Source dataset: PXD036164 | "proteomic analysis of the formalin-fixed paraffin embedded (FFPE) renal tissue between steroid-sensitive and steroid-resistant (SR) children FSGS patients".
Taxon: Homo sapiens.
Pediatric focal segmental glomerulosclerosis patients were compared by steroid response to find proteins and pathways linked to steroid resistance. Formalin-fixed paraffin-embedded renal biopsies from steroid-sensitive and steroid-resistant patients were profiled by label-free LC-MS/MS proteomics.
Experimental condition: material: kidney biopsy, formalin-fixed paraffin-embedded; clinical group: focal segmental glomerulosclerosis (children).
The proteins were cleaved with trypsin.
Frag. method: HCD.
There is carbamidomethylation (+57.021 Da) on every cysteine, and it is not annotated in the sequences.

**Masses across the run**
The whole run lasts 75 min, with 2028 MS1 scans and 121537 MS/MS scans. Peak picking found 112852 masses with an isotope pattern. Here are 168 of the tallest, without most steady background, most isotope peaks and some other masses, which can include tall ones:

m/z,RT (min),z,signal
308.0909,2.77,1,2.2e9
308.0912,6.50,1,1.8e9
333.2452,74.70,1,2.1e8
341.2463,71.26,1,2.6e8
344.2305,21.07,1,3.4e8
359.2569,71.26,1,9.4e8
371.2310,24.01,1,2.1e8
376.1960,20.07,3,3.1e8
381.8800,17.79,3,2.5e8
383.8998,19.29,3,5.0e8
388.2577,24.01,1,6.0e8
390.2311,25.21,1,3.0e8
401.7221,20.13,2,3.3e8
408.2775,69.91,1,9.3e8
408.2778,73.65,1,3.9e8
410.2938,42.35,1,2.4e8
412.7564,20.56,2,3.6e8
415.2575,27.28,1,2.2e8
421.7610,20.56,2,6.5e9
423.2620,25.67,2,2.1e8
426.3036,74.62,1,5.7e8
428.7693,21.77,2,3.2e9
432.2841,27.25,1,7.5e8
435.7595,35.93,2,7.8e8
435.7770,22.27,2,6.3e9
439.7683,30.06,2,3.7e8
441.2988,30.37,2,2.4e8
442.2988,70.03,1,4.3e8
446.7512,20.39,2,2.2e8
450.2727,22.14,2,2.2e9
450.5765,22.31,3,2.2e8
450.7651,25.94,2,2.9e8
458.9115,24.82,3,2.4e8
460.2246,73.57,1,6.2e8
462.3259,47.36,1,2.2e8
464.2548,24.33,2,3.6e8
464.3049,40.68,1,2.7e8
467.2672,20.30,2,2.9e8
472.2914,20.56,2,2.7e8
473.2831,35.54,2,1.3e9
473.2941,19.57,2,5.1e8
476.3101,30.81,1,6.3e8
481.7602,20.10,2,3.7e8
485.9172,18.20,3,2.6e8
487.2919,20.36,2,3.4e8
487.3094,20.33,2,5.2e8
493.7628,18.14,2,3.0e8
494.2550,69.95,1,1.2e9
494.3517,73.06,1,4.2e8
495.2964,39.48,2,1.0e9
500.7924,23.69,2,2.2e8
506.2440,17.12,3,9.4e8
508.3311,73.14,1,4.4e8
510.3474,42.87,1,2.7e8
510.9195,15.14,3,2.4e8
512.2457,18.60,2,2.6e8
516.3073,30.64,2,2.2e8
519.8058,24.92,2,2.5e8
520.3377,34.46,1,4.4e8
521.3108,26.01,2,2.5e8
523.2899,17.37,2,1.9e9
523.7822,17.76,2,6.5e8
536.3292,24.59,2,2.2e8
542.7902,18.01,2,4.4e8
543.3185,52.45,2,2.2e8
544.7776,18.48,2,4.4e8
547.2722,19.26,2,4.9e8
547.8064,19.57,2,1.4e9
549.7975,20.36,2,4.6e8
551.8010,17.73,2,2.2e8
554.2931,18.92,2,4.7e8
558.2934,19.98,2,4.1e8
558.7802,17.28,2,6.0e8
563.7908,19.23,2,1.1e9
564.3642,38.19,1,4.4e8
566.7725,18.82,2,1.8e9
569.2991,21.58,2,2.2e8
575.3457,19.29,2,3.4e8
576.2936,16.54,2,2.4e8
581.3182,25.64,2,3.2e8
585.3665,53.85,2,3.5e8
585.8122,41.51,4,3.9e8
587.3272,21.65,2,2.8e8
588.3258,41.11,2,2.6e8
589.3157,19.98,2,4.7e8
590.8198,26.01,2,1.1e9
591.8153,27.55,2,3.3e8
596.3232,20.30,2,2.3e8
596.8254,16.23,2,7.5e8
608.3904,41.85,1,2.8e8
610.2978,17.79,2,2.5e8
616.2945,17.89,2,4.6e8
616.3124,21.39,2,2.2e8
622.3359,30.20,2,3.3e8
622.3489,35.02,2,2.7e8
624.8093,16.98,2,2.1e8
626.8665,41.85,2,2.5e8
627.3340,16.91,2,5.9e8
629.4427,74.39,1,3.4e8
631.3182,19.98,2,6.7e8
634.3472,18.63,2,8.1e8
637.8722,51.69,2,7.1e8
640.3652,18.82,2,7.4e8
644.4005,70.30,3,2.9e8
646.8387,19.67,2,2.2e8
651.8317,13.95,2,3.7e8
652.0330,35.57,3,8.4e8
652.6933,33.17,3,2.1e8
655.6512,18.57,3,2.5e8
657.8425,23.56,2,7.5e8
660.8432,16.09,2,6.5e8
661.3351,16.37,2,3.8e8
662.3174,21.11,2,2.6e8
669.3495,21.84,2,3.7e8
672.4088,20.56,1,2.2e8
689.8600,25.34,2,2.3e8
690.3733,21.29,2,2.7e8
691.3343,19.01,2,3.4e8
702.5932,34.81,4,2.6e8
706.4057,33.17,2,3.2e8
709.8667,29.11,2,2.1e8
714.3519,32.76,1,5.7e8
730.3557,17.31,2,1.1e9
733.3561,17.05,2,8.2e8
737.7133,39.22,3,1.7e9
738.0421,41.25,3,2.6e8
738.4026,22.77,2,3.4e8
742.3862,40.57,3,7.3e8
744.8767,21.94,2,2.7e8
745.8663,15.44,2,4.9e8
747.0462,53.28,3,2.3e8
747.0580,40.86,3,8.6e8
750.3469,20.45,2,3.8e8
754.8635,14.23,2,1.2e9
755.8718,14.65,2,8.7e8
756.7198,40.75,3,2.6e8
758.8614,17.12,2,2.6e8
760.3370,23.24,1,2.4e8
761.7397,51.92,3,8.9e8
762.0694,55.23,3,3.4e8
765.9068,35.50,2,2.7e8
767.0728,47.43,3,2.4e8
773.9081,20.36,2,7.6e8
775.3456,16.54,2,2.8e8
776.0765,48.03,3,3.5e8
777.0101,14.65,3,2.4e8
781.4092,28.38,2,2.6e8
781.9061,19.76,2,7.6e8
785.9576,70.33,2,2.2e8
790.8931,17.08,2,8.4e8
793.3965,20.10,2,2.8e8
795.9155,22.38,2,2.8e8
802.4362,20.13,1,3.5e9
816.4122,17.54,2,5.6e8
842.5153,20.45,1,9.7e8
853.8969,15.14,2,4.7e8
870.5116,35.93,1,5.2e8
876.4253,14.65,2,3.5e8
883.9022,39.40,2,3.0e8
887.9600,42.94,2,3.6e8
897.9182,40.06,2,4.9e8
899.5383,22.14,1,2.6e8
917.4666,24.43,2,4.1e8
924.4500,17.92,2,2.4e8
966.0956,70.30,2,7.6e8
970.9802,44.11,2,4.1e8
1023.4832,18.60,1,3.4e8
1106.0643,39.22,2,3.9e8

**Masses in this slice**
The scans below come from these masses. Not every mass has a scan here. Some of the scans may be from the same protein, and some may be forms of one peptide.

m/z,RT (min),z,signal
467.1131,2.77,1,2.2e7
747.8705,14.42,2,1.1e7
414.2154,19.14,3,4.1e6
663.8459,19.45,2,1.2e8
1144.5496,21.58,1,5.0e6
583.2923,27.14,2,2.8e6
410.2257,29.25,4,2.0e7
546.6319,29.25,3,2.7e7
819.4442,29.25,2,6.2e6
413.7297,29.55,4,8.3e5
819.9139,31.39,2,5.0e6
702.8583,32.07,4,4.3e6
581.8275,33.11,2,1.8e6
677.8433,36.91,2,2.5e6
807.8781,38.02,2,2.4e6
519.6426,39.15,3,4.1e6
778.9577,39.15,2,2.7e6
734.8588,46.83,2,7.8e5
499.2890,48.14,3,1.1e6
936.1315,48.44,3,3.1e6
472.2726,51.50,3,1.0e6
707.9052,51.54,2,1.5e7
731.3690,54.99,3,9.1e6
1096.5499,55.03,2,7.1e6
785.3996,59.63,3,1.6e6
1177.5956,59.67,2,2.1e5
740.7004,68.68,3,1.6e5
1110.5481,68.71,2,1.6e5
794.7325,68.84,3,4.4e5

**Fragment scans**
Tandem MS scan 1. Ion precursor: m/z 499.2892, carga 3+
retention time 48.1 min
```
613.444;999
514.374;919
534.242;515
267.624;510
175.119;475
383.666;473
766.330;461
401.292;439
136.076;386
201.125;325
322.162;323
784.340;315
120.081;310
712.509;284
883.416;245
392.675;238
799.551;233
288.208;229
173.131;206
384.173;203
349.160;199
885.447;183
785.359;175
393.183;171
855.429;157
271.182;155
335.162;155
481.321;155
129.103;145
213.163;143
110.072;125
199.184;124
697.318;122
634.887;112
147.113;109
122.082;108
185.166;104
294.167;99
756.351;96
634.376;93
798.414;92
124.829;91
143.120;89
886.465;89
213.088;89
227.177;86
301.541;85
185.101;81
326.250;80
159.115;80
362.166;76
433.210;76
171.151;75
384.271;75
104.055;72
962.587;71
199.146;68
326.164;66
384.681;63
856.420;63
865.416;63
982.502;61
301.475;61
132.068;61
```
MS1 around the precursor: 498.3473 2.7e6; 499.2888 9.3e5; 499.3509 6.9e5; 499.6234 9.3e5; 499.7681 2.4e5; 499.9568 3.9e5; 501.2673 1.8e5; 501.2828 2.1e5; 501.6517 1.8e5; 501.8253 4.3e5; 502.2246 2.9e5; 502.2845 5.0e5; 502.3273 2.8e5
Fragment annotation: 175.119 (y1), 288.208 (y2), 401.292 (y3), 514.374 (y4), 613.444 (y5), 712.509 (y6), 799.551 (y7), 962.587 (y8), 185.101 (b1), 322.162 (b2), 534.242 (b4), 267.624 (b4++), 697.318 (b5), 349.160 (b5++), 784.340 (b6), 392.675 (b6++), 883.416 (b7), 271.182 (y2-NH3), 766.330 (b6-H2O), 383.666 (b6-H2O++), 865.416 (b7-H2O), 433.210 (b7-H2O++), 294.167 (a2), 756.351 (a6), 171.151 (internal VV-CO), 199.146 (internal VV), 199.184 (internal LL-CO), 213.088 (internal PD), 227.177 (internal LL), 110.072 (immonium H), 136.076 (immonium Y)
First choice: [Formyl]-RHPDYSVVLLLR - very likely

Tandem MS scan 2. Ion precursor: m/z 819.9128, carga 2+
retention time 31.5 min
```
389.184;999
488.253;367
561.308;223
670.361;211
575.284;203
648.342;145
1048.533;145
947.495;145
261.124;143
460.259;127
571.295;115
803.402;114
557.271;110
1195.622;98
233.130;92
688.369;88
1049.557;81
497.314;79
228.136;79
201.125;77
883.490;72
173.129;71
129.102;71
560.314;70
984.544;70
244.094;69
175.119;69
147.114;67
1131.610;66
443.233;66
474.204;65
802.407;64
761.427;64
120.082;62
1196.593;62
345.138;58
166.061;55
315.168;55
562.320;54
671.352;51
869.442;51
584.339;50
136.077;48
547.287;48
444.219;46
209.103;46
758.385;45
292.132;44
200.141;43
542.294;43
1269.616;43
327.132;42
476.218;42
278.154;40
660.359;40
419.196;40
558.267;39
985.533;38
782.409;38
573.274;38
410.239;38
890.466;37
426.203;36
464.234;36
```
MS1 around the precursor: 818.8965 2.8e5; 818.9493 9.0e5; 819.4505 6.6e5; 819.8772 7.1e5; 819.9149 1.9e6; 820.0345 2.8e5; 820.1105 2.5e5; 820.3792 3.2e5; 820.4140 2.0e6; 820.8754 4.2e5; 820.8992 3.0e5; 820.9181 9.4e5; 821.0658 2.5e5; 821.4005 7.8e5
Fragment annotation: 147.114 (y1), 561.308 (y5), 648.342 (y6), 761.427 (y7), 890.466 (y8), 947.495 (y9), 1048.533 (y10), 1195.622 (y11), 201.125 (b2), 444.219 (b5), 129.102 (y1-H2O), 426.203 (b5-H2O), 573.274 (b6-H2O), 173.129 (a2), 244.094 (internal N[Deamidated]GA), 120.082 (immonium F)
First choice: VTN[Deamidated]GAFTGEISP[Oxidation]GMIK - likely; or VTN[Deamidated]GAFTGEISPGM[Oxidation]IK - long shot
The doubt is over which residue is modified.

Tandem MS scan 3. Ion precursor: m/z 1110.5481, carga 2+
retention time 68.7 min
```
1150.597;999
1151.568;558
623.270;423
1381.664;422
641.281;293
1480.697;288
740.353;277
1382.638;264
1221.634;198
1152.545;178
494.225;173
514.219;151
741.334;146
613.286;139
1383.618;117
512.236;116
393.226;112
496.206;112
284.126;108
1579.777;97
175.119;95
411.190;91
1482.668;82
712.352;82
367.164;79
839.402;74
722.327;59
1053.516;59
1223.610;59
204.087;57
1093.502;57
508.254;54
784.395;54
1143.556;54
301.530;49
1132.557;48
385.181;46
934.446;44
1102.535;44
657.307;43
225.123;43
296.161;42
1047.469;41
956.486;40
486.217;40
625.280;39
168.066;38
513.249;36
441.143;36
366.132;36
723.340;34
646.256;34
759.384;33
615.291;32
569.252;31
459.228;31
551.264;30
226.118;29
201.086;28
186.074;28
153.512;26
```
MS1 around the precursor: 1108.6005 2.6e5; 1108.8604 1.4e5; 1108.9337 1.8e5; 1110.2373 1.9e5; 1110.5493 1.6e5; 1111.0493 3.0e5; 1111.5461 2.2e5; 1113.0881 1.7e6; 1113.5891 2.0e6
Fragment annotation: 175.119 (y1), 393.226 (y3), 508.254 (y4), 784.395 (y6), 956.486 (y8), 1053.516 (y9), 1150.597 (y10), 1221.634 (y11), 1381.664 (y12), 1480.697 (y13), 1579.777 (y14), 225.123 (b2), 296.161 (b3), 411.190 (b4), 512.236 (b5), 641.281 (b6), 740.353 (b7), 839.402 (b8), 1132.557 (y10-H2O), 494.225 (b5-H2O), 623.270 (b6-H2O), 722.327 (b7-H2O), 613.286 (a6), 712.352 (a7), 284.126 (internal PAD), 514.219 (internal PADTE)
First choice: [Formyl]-VPADTEVVCAPPTAYIDFAR - very likely

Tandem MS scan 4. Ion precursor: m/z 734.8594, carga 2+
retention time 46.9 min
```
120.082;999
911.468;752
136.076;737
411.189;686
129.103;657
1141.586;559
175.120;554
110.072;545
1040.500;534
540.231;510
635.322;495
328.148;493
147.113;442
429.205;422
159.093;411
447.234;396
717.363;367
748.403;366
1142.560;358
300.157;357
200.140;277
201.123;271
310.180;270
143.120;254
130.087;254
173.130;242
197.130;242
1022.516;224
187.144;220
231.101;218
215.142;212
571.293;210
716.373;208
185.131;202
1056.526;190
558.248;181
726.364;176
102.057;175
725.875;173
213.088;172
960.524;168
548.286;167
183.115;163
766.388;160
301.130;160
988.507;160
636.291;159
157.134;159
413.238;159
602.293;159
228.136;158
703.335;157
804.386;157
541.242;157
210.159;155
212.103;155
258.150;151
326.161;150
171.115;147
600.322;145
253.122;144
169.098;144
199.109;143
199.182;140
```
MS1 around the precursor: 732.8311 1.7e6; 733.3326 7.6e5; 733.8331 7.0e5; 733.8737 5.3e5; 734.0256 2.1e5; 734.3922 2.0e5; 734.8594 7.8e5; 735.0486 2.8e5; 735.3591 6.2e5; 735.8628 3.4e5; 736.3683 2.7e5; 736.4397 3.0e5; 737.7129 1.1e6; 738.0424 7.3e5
Fragment annotation: 147.113 (y1), 310.180 (y2), 447.234 (y3), 548.286 (y4), 635.322 (y5), 748.403 (y6), 911.468 (y7), 1040.500 (y8), 571.293 (y9++), 328.148 (b3), 429.205 (b4), 558.248 (b5), 129.103 (y1-H2O), 130.087 (y1-NH3), 1022.516 (y8-H2O), 411.189 (b4-H2O), 540.231 (b5-H2O), 300.157 (a3), 173.130 (internal LS-CO), 183.115 (internal LS-H2O), 187.144 (internal LT-CO), 197.130 (internal LT-H2O), 201.123 (internal LS), 213.088 (internal TE-H2O), 215.142 (internal LT), 231.101 (internal TE), 301.130 (internal HY), 102.057 (immonium E), 110.072 (immonium H), 136.076 (immonium Y)
First choice: [Formyl]-ADLTEYLSTHYK - very likely

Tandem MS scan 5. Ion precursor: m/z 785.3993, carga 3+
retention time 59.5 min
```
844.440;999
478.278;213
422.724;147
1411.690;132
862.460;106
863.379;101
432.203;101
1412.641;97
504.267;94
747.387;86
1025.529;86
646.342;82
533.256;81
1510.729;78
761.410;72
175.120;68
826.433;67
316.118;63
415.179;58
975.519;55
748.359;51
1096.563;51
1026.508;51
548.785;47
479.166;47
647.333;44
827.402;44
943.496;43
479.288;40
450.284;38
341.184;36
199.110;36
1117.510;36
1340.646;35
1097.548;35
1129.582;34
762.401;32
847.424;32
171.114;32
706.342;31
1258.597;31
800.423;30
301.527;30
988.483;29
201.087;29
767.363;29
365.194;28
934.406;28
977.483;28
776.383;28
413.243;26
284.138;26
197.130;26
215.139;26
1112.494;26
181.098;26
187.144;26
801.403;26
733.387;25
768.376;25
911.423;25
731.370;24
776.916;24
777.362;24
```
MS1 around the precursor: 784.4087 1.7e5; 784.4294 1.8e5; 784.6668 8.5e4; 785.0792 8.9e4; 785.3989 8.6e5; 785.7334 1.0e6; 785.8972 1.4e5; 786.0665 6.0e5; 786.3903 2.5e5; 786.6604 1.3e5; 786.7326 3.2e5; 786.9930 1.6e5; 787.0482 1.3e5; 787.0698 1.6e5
Fragment annotation: 175.120 (y1), 432.203 (y3), 533.256 (y4), 646.342 (y5), 747.387 (y6), 844.440 (y7), 422.724 (y7++), 943.496 (y8), 1129.582 (y10), 1258.597 (y11), 365.194 (b4), 478.278 (b5), 761.410 (b7), 862.460 (b8), 1025.529 (b9), 1096.563 (b10), 548.785 (b10++), 1340.646 (b12), 1411.690 (b13), 706.342 (b13++), 1510.729 (b14), 415.179 (y3-NH3), 826.433 (y7-H2O), 827.402 (y7-NH3), 504.267 (b9-H2O++), 450.284 (a5), 171.114 (internal LG), 181.098 (internal PT-H2O), 187.144 (internal TL-CO), 197.130 (internal VP), 199.110 (internal PT), 201.087 (internal AE), 215.139 (internal TL), 284.138 (internal PW), 316.118 (internal AED), 413.243 (internal PTLT)
First choice: HLGGIPWTYAEDAVPTLTPCR - near certain

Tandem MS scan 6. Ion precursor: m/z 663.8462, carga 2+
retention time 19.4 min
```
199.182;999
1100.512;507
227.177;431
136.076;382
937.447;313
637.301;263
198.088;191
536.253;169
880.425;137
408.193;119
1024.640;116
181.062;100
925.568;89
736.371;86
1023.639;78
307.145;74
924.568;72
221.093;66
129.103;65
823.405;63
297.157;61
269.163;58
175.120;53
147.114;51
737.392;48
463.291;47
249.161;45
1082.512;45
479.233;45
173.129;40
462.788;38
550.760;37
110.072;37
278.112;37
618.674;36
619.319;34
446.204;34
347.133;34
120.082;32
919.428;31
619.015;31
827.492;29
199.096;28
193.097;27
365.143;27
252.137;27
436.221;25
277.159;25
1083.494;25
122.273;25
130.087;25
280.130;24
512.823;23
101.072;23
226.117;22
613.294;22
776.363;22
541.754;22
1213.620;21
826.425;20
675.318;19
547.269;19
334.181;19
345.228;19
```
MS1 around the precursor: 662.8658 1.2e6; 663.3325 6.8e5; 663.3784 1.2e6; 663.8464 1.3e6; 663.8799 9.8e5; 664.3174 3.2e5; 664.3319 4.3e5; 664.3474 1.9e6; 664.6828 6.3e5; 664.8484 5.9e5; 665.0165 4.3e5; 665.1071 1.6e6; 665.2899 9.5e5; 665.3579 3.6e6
Fragment annotation: 147.114 (y1), 307.145 (y2), 408.193 (y3), 479.233 (y4), 536.253 (y5), 637.301 (y6), 736.371 (y7), 823.405 (y8), 880.425 (y9), 937.447 (y10), 1100.512 (y11), 550.760 (y11++), 227.177 (b2), 129.103 (y1-H2O), 130.087 (y1-NH3), 919.428 (y10-H2O), 1083.494 (y11-NH3), 541.754 (y11-H2O++), 199.182 (a2), 193.097 (internal YG-CO), 221.093 (internal YG), 249.161 (internal IY-CO), 277.159 (internal IY), 334.181 (internal IYG), 136.076 (immonium Y)
First choice: IIYGGSVTGATCK - near certain

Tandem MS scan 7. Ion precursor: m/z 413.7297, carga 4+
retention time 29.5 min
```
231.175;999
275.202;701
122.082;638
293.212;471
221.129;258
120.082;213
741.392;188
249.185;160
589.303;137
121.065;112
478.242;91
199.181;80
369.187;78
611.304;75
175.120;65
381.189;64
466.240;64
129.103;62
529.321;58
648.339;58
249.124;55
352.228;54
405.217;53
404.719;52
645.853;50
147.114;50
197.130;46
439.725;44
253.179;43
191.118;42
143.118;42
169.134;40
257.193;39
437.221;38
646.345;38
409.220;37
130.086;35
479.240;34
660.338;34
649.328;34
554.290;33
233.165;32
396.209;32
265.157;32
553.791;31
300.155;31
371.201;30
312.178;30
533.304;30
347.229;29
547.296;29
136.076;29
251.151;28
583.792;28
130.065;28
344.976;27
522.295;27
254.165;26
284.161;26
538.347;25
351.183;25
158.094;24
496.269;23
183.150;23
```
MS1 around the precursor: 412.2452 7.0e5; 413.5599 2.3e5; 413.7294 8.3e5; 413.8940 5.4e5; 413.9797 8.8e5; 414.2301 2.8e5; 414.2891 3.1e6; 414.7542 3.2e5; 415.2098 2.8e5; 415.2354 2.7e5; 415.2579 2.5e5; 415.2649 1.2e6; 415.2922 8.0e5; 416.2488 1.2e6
Fragment annotation: nothing assigned
First choice: unknown

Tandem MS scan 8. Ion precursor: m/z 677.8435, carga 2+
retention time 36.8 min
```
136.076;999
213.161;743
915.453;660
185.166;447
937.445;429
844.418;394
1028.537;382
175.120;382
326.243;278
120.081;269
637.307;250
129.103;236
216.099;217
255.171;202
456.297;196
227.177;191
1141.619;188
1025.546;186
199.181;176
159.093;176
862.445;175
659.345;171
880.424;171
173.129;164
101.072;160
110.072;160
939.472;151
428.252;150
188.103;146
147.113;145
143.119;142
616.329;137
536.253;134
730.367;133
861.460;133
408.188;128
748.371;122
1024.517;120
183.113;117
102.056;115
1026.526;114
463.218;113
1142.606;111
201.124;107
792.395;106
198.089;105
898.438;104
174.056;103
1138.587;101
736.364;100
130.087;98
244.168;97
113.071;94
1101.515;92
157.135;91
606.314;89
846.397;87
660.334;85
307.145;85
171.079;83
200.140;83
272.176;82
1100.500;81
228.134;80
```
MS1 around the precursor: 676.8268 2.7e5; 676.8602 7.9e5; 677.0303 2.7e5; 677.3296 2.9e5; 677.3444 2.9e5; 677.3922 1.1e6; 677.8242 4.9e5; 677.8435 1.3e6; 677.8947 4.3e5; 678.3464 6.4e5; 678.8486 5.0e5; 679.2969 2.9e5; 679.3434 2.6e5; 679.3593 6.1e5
Against scan 6, the neutral mass is about 27.99 Da heavier. Shared peaks include scan 6's y2, y3, y5, y6, y7, y9, y10 and y11. Shifted by that mass: scan 6's b2 to 255.171.
Fragment annotation: 147.113 (y1), 307.145 (y2), 408.188 (y3), 536.253 (y5), 637.307 (y6), 736.364 (y7), 880.424 (y9), 937.445 (y10), 1100.500 (y11), 255.171 (b2), 129.103 (y1-H2O), 130.087 (y1-NH3), 227.177 (a2), 136.076 (immonium Y)
First choice: [Formyl]-IIYGGSVTGATCK - very likely

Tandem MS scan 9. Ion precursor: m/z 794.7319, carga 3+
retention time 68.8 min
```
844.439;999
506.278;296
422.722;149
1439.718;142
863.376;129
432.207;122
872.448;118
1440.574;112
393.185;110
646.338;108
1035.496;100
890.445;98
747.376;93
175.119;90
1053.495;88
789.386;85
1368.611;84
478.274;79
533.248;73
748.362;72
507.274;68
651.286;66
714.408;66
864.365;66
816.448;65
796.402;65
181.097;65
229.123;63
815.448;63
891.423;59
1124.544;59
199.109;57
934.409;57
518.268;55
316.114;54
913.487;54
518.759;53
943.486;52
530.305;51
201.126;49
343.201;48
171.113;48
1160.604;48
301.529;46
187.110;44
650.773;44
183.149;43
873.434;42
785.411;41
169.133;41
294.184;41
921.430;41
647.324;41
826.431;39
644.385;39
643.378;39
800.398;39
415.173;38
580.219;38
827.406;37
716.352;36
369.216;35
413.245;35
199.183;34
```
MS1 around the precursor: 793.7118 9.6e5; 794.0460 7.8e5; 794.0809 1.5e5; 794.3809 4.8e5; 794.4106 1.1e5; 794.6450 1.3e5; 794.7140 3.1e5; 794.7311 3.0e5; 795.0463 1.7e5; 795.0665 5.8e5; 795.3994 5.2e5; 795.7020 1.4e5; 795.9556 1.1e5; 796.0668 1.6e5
Compared with scan 5, the neutral mass is about 28.00 Da heavier. Shared peaks include scan 5's y1, y3, y4, y5, y6, y7, y7++ and y8. Moved by the same mass: scan 5's b4 to 393.185, b5 to 506.278, b8 to 890.445, b10 to 1124.544.
Fragment annotation: 175.119 (y1), 432.207 (y3), 533.248 (y4), 646.338 (y5), 747.376 (y6), 844.439 (y7), 422.722 (y7++), 943.486 (y8), 393.185 (b4), 506.278 (b5), 789.386 (b7), 890.445 (b8), 1053.495 (b9), 1124.544 (b10), 1368.611 (b12), 415.173 (y3-NH3), 826.431 (y7-H2O), 827.406 (y7-NH3), 872.448 (b8-H2O), 1035.496 (b9-H2O), 478.274 (a5), 171.113 (internal LG), 316.114 (internal AED)
First choice: [Formyl]-HLGGIPWTYAEDAVPTLTPCR - likely

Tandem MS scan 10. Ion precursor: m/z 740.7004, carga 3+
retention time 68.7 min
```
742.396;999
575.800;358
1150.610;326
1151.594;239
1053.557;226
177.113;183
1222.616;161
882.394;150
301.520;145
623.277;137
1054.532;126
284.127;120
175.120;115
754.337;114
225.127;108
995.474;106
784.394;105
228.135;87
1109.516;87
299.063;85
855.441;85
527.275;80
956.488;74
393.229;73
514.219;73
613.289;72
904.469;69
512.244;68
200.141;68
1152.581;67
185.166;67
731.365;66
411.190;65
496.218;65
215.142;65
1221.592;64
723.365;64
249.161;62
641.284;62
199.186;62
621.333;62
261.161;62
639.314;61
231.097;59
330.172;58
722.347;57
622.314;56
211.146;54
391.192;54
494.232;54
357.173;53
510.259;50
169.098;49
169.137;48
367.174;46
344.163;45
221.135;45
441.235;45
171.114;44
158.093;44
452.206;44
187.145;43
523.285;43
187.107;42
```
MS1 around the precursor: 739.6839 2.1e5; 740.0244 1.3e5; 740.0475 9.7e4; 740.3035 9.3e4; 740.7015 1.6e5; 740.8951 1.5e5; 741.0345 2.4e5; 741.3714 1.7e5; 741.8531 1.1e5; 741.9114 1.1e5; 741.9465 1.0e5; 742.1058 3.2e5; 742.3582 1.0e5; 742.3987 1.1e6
The same neutral mass as scan 3, in a different charge state and at about the same time. Shared peaks include scan 3's b4, b5, b6, y1, y3, y6, y8 and y10.
Fragment annotation: 175.120 (y1), 393.229 (y3), 621.333 (y5), 784.394 (y6), 855.441 (y7), 956.488 (y8), 1053.557 (y9), 527.275 (y9++), 1150.610 (y10), 575.800 (y10++), 225.127 (b2), 411.190 (b4), 512.244 (b5), 641.284 (b6), 158.093 (y1-NH3), 494.232 (b5-H2O), 623.277 (b6-H2O), 722.347 (b7-H2O), 613.289 (a6), 284.127 (internal PAD), 514.219 (internal PADTE)
First choice: [Formyl]-VPADTEVVCAPPTAYIDFAR - likely

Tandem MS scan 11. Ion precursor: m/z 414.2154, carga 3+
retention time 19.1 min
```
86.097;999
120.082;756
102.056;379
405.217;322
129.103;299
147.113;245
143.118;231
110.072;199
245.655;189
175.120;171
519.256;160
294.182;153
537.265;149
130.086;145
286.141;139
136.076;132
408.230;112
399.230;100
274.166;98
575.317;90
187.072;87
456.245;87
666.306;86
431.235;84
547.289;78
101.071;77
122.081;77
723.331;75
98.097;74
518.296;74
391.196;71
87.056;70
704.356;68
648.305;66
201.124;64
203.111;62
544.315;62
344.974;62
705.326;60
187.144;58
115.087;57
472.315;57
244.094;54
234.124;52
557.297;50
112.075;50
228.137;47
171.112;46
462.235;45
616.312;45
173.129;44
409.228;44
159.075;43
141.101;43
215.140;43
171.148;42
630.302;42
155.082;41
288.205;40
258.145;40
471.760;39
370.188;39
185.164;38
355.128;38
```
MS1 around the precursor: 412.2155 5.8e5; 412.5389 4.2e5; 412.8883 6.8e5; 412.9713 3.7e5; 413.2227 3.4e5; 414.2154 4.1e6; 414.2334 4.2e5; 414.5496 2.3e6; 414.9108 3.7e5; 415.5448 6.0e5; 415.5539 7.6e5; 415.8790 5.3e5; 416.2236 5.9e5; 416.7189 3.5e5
Fragment annotation: 147.113 (y1), 294.182 (y2), 408.230 (y3), 537.265 (y4), 666.306 (y5), 723.331 (y6), 547.289 (y9++), 405.217 (b3), 203.111 (b3++), 518.296 (b4), 575.317 (b5), 704.356 (b6), 129.103 (y1-H2O), 130.086 (y1-NH3), 391.196 (y3-NH3), 519.256 (y4-H2O), 648.305 (y5-H2O), 705.326 (y6-H2O), 143.118 (internal LG-CO), 159.075 (internal GE-CO), 171.112 (internal LG), 187.072 (internal GE), 244.094 (internal EN), 258.145 (internal K[Methyl]D), 286.141 (internal DLG), 86.097 (immonium L/I), 87.056 (immonium N), 102.056 (immonium E), 120.082 (immonium F)
First choice: FK[Methyl]DLGEENFK - likely; or FKD[Methyl]LGEENFK - long shot
The doubt is over which residue is modified.

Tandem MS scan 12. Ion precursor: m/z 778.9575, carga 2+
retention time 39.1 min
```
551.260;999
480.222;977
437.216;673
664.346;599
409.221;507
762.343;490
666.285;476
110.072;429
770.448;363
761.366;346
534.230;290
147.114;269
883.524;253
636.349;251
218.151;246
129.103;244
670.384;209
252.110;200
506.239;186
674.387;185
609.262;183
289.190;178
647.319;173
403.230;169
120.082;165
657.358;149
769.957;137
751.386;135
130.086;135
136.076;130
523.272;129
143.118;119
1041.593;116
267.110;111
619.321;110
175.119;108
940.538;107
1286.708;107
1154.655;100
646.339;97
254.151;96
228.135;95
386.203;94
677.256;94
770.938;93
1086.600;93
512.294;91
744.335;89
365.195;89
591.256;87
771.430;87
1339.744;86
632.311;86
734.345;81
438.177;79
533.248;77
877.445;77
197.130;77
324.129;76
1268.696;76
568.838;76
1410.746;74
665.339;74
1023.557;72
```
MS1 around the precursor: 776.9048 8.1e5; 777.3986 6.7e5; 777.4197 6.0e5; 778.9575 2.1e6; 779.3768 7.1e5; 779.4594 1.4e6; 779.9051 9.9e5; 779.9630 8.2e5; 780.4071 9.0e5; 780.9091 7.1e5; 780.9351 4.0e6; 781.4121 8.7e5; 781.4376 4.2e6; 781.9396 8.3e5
Fragment annotation: 147.114 (y1), 218.151 (y2), 289.190 (y3), 403.230 (y4), 674.387 (y7), 1086.600 (y11), 1286.708 (y13), 657.358 (b6), 770.448 (b7), 883.524 (b8), 940.538 (b9), 1041.593 (b10), 1154.655 (b11), 1268.696 (b12), 1339.744 (b13), 670.384 (b13++), 129.103 (y1-H2O), 130.086 (y1-NH3), 386.203 (y4-NH3), 254.151 (b2-NH3), 512.294 (b10-H2O++), 568.838 (b11-H2O++), 769.957 (p-H2O++)
First choice: K[Methyl]QSLGELIGTLNAAK - very likely

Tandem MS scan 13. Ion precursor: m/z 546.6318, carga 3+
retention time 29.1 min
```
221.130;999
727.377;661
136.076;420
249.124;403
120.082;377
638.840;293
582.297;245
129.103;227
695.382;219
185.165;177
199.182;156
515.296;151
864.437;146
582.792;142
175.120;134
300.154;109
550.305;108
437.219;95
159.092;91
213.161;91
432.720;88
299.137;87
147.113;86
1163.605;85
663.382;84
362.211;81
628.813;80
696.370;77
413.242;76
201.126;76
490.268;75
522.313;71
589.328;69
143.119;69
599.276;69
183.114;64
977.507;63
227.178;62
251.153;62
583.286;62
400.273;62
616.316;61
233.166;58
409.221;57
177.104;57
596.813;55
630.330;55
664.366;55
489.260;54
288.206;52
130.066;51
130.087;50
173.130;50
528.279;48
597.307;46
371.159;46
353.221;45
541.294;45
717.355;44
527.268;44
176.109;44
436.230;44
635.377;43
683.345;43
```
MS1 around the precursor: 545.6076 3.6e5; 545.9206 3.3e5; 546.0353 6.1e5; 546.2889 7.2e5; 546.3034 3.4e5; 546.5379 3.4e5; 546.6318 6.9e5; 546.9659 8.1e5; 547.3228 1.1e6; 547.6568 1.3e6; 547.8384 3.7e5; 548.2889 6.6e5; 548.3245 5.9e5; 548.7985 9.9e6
Fragment annotation: 147.113 (y1), 400.273 (y3), 515.296 (y4), 630.330 (y5), 727.377 (y6), 864.437 (y7), 432.720 (y7++), 977.507 (y8), 489.260 (y8++), 582.297 (y10++), 638.840 (y11++), 695.382 (y12++), 249.124 (b2), 362.211 (b3), 129.103 (y1-H2O), 130.087 (y1-NH3), 221.130 (a2), 199.182 (internal II-CO), 227.178 (internal II), 251.153 (internal LH), 413.242 (internal IIGE), 437.219 (internal GELH), 120.082 (immonium F)
First choice: TFIIGELHPDDRPK - near certain

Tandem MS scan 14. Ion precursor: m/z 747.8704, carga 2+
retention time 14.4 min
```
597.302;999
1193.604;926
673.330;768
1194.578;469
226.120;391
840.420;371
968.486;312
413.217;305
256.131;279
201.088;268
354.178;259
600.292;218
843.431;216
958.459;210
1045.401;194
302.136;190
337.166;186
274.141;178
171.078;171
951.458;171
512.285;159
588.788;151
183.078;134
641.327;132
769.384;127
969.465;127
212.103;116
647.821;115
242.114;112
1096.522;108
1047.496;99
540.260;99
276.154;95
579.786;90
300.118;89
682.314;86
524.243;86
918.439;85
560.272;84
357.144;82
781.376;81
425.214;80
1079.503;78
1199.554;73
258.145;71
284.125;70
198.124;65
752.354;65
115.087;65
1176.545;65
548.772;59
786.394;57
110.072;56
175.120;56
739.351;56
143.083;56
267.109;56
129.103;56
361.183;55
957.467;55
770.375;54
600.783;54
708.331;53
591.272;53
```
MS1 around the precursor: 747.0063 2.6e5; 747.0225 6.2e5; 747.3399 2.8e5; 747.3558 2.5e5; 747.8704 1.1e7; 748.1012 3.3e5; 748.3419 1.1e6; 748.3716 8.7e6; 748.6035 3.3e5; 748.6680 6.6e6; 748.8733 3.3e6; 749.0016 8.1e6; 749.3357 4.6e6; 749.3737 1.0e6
Fragment annotation: 276.154 (y2), 413.217 (y3), 512.285 (y4), 641.327 (y5), 769.384 (y6), 840.420 (y7), 968.486 (y8), 1096.522 (y9), 548.772 (y9++), 1193.604 (y10), 597.302 (y10++), 647.821 (y11++), 201.088 (b2), 302.136 (b3), 129.103 (y1-H2O), 258.145 (y2-H2O), 752.354 (y6-NH3), 951.458 (y8-NH3), 1079.503 (y9-NH3), 540.260 (y9-NH3++), 1176.545 (y10-NH3), 588.788 (y10-NH3++), 183.078 (b2-H2O), 284.125 (b3-H2O), 708.331 (b7-H2O), 274.141 (a3), 739.351 (p-NH3++), 198.124 (internal PQ-CO), 226.120 (internal PQ), 267.109 (internal HE), 354.178 (internal PQQ), 425.214 (internal PQQA), 682.314 (internal PQQAQE), 110.072 (immonium H)
First choice: [Formyl]-TATPQQAQEVHEK - very likely

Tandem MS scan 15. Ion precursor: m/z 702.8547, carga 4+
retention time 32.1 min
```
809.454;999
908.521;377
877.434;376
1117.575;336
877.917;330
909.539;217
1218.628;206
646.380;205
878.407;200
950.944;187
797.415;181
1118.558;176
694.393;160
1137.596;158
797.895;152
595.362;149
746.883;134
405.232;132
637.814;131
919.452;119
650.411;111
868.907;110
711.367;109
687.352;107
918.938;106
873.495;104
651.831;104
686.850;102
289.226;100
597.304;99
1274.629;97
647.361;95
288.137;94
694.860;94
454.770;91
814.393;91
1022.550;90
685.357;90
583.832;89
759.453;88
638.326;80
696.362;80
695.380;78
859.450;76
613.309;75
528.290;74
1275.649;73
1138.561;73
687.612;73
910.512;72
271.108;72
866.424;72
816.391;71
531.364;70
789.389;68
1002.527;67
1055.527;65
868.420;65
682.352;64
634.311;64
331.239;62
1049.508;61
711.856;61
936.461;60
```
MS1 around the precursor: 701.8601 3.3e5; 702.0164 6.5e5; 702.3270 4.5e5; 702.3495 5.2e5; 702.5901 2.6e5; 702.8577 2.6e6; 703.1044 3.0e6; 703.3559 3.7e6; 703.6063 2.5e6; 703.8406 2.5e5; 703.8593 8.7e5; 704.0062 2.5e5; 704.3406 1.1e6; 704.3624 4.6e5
Fragment annotation: 289.226 (y2), 650.411 (y5), 1022.550 (y8), 1137.596 (y9), 1274.629 (y10), 637.814 (y10++), 711.367 (y11++), 746.883 (y12++), 797.415 (y13++), 877.434 (y14++), 595.362 (b5), 809.454 (b7), 405.232 (b7++), 908.521 (b8), 454.770 (b8++), 528.290 (b9++), 950.944 (b16++), 634.311 (b16+++), 868.420 (y14-H2O++), 868.907 (y14-NH3++), 686.850 (p-CH4SO++++)
First choice: LVRPEVDVM[Oxidation]CTAFHDNEETFLK[Methyl]K - toss-up; or LVRPEVDVM[Oxidation]CTAFHD[Methyl]NEETFLKK - long shot; or LVRPEVDVM[Oxidation]CTAFHDNEETFLKK[Methyl] - long shot
The doubt is over which residue is modified.

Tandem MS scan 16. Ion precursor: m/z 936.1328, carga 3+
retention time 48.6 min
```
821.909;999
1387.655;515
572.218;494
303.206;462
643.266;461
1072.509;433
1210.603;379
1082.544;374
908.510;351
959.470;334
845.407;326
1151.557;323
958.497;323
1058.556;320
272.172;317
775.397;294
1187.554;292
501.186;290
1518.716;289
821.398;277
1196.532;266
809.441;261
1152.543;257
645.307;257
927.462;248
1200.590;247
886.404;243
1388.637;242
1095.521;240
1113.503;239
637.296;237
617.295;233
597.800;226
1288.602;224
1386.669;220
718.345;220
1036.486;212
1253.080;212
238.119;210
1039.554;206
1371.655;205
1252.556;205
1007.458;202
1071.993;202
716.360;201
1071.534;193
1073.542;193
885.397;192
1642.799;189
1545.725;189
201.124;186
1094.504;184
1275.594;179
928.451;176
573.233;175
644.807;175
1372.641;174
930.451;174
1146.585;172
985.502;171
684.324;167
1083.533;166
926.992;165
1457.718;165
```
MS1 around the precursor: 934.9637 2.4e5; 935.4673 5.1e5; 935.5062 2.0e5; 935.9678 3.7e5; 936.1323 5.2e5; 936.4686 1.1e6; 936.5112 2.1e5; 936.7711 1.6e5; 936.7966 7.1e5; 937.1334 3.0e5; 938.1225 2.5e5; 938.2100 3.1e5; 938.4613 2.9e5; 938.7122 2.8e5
Fragment annotation: 303.206 (y2), 1151.557 (y9), 1288.602 (y10), 644.807 (y10++), 718.345 (y11++), 809.441 (b7), 908.510 (b8), 1039.554 (b9), 1371.655 (b12), 1518.716 (b13), 1007.458 (b17++), 1071.993 (b18++), 1252.556 (b21++), 1113.503 (b19-H2O++), 930.451 (p-NH3+++), 645.307 (y10++ 13C)
First choice: LVRPEVDVMCTAFHDNEETFLK[Formyl]K - long shot; or LVRPEVDVMCTAFHDNEETFLKK[Formyl] - long shot
The doubt is over which residue is modified.

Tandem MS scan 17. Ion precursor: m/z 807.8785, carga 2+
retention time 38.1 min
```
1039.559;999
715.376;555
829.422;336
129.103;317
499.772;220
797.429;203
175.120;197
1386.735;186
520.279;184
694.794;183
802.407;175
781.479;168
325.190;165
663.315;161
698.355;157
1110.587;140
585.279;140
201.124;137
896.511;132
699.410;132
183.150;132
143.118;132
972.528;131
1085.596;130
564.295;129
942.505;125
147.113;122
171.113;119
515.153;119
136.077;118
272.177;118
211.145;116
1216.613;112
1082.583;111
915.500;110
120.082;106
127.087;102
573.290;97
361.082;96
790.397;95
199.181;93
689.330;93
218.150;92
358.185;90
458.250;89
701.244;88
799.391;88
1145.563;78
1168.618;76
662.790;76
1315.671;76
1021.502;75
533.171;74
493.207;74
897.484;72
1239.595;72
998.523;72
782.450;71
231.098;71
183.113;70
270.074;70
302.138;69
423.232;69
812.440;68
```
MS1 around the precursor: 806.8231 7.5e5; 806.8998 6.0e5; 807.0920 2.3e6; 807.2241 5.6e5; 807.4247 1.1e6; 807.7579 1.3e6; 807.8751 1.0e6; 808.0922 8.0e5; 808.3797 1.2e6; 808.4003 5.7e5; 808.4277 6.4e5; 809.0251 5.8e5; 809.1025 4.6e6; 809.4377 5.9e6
Fragment annotation: 175.120 (y1), 585.279 (y5), 698.355 (y6), 797.429 (y7), 896.511 (y8), 1082.583 (y9), 361.082 (b3), 533.171 (b5), 515.153 (b5-H2O), 701.244 (b6-H2O)
First choice: [Formyl]-DCGATWVVLGHSER - toss-up

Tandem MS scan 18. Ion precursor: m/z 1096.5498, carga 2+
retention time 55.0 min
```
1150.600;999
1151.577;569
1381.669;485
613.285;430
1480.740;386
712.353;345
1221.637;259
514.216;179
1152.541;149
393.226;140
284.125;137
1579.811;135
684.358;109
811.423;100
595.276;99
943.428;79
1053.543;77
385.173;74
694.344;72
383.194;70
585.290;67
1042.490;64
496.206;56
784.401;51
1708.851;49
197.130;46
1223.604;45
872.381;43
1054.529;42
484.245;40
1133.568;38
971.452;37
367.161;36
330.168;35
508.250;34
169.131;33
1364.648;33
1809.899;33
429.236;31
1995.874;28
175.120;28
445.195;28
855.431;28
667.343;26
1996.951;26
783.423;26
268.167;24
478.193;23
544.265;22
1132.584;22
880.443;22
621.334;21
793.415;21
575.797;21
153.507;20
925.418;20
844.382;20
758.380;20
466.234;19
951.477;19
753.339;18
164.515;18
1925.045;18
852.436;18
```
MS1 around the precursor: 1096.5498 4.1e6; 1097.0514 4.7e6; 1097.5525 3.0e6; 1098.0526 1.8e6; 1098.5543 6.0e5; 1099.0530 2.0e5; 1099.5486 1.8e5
Compared with scan 3, the neutral mass is about 28.00 Da lighter. Recurring here: that scan's y1, y3, y4, y6, y10, y11, y12 and y14. Shifted by that mass: scan 3's b2 to 197.130, b3 to 268.167, b4 to 383.194, b5 to 484.245, b6 to 613.285.
Fragment annotation: 175.120 (y1), 393.226 (y3), 508.250 (y4), 621.334 (y5), 784.401 (y6), 855.431 (y7), 1053.543 (y9), 1150.600 (y10), 575.797 (y10++), 1221.637 (y11), 1381.669 (y12), 1480.740 (y13), 1579.811 (y14), 1708.851 (y15), 1809.899 (y16), 197.130 (b2), 268.167 (b3), 383.194 (b4), 484.245 (b5), 613.285 (b6), 712.353 (b7), 811.423 (b8), 971.452 (b9), 1042.490 (b10), 1132.584 (y10-H2O), 1133.568 (y10-NH3), 1364.648 (y12-NH3), 466.234 (b5-H2O), 595.276 (b6-H2O), 694.344 (b7-H2O), 793.415 (b8-H2O), 169.131 (a2), 585.290 (a6), 684.358 (a7), 783.423 (a8), 284.125 (internal PAD), 330.168 (internal TEV), 385.173 (internal PADT), 429.236 (internal TEVV), 445.195 (internal DTEV), 514.216 (internal PADTE)
First choice: VPADTEVVCAPPTAYIDFAR - near certain

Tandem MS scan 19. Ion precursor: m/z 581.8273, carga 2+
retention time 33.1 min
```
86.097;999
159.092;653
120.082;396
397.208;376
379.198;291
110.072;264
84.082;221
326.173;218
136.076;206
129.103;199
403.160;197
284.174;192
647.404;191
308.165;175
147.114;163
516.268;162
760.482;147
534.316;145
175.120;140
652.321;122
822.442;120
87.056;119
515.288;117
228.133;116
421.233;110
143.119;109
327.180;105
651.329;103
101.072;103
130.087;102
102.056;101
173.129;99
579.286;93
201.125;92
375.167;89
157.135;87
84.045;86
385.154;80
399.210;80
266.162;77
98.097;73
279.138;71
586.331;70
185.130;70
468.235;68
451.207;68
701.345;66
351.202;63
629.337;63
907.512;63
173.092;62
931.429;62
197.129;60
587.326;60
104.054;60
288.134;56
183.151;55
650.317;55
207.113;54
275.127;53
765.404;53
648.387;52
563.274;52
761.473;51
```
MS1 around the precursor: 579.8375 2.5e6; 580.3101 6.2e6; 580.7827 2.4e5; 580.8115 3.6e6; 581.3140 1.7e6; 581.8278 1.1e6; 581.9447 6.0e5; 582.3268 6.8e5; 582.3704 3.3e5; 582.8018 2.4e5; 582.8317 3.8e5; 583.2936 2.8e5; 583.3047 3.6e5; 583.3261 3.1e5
Fragment annotation: 147.114 (y1), 284.174 (y2), 421.233 (y3), 534.316 (y4), 647.404 (y5), 760.482 (y6), 403.160 (b3), 629.337 (b5), 129.103 (y1-H2O), 130.087 (y1-NH3), 266.162 (y2-H2O), 385.154 (b3-H2O), 375.167 (a3), 84.082 (immonium K-NH3), 86.097 (immonium L/I), 110.072 (immonium H), 159.092 (immonium W)
First choice: [Formyl]-STWLILHHK - likely

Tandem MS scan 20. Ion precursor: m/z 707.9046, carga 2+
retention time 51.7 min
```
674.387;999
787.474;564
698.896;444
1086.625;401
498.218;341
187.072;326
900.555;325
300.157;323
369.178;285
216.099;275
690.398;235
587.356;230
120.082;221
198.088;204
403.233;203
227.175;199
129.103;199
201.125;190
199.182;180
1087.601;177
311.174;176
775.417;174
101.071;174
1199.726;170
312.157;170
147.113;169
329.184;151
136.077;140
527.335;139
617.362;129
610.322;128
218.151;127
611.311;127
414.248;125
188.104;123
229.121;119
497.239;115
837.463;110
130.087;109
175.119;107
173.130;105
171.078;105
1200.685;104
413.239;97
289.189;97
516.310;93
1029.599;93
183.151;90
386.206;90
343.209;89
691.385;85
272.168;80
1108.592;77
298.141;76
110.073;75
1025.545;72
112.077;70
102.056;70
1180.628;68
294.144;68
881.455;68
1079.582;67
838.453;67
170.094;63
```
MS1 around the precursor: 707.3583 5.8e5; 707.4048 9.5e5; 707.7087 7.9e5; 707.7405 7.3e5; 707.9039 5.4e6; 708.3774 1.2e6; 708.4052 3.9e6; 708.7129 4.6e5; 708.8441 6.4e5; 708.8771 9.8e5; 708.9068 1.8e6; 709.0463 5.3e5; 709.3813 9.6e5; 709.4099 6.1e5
Relative to scan 12, this peptide measures about 142.11 Da lighter. The peaks in common include that scan's y1, y2, y3, y4 and y7.
Fragment annotation: 147.113 (y1), 218.151 (y2), 289.189 (y3), 403.233 (y4), 617.362 (y6), 674.387 (y7), 787.474 (y8), 900.555 (y9), 1029.599 (y10), 1086.625 (y11), 216.099 (b2), 329.184 (b3), 386.206 (b4), 129.103 (y1-H2O), 130.087 (y1-NH3), 201.125 (y2-NH3), 198.088 (b2-H2O), 311.174 (b3-H2O), 312.157 (b3-NH3), 369.178 (b4-NH3), 497.239 (b5-H2O), 498.218 (b5-NH3), 610.322 (b6-H2O), 611.311 (b6-NH3), 1180.628 (b12-NH3), 101.071 (a1), 188.104 (a2), 698.896 (p-H2O++), 187.072 (internal GE), 199.182 (internal LI-CO), 227.175 (internal LI), 300.157 (internal LGE), 413.239 (internal LGEL), 102.056 (immonium E)
First choice: QSLGELIGTLNAAK - near certain

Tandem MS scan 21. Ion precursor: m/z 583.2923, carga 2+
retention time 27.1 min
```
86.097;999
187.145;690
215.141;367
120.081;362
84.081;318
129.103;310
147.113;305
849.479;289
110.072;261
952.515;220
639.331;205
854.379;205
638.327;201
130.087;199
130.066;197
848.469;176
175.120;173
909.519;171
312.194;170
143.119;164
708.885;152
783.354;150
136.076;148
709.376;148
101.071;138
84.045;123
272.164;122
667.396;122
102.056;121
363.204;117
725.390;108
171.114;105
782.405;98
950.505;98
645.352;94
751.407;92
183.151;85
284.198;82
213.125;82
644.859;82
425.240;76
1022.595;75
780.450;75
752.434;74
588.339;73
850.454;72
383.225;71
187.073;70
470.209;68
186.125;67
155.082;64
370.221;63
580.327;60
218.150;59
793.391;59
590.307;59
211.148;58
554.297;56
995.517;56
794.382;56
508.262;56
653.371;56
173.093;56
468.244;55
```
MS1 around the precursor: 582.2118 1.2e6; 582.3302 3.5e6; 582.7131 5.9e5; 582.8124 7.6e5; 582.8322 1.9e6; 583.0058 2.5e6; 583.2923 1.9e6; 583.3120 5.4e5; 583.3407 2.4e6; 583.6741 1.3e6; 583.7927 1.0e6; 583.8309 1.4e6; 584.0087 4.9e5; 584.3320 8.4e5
Fragment annotation: 147.113 (y1), 470.209 (y3), 783.354 (y6), 854.379 (y7), 213.125 (b2), 312.194 (b3), 383.225 (b4), 129.103 (y1-H2O), 130.087 (y1-NH3), 284.198 (a3), 84.045 (immonium Q-NH3), 84.081 (immonium K-NH3), 86.097 (immonium L/I), 101.071 (immonium Q), 136.076 (immonium Y)
First choice: [Formyl]-IAVAAQNCYK - very likely

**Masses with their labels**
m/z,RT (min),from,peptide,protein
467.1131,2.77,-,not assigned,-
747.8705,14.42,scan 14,[Formyl]-TATPQQAQEVHEK,TPI1
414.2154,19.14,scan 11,FK[Methyl]DLGEENFK (site uncertain),ALB
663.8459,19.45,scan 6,IIYGGSVTGATCK,TPI1
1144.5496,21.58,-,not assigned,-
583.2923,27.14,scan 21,[Formyl]-IAVAAQNCYK,TPI1
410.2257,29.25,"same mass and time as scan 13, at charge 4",TFIIGELHPDDRPK,CYB5A
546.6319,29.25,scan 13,TFIIGELHPDDRPK,CYB5A
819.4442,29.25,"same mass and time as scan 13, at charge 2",TFIIGELHPDDRPK,CYB5A
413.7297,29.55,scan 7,not assigned,-
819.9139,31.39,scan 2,VTN[Deamidated]GAFTGEISP[Oxidation]GMIK (site uncertain),TPI1
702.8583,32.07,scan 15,LVRPEVDVM[Oxidation]CTAFHDNEETFLK[Methyl]K (uncertain),"ALB, if the peptide is right"
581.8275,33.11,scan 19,[Formyl]-STWLILHHK (uncertain),"CYB5A, if the peptide is right"
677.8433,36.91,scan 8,[Formyl]-IIYGGSVTGATCK,TPI1
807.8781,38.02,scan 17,[Formyl]-DCGATWVVLGHSER (only a guess),"TPI1, if the peptide is right"
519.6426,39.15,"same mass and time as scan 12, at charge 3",K[Methyl]QSLGELIGTLNAAK,TPI1
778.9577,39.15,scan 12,K[Methyl]QSLGELIGTLNAAK,TPI1
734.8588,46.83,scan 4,[Formyl]-ADLTEYLSTHYK,UQCRC1
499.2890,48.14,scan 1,[Formyl]-RHPDYSVVLLLR,ALB
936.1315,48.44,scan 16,LVRPEVDVMCTAFHDNEETFLK[Formyl]K (only a guess),"ALB, if the peptide is right"
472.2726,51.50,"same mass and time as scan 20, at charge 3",QSLGELIGTLNAAK,TPI1
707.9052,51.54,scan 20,QSLGELIGTLNAAK,TPI1
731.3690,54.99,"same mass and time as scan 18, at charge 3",VPADTEVVCAPPTAYIDFAR,TPI1
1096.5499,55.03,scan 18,VPADTEVVCAPPTAYIDFAR,TPI1
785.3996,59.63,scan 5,HLGGIPWTYAEDAVPTLTPCR,UQCRC1
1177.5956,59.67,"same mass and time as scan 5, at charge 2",HLGGIPWTYAEDAVPTLTPCR,UQCRC1
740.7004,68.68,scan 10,[Formyl]-VPADTEVVCAPPTAYIDFAR (uncertain),"TPI1, if the peptide is right"
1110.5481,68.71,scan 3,[Formyl]-VPADTEVVCAPPTAYIDFAR,TPI1
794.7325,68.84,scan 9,[Formyl]-HLGGIPWTYAEDAVPTLTPCR (uncertain),"UQCRC1, if the peptide is right"

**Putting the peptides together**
- Scans 1 and 11: 2 peptides of Albumin (ALB, P02768). These scans cover residues 35-44 and 361-372 of its 609 residues. Scans 15 and 16 may belong here too.
- Scans 2, 3, 6, 8, 12, 14, 18, 20 and 21: 7 peptides of Triosephosphate isomerase (TPI1, P60174). These scans cover residues 19-53, 60-85, 176-188 and 207-219 of its 249 residues. Scans 10 and 17 may belong here too.
- Scans 4 and 5: 2 peptides of Cytochrome b-c1 complex subunit 1, mitochondrial (UQCRC1, P31930). These scans cover residues 214-225 and 249-269 of its 480 residues. Scan 9 may belong here too.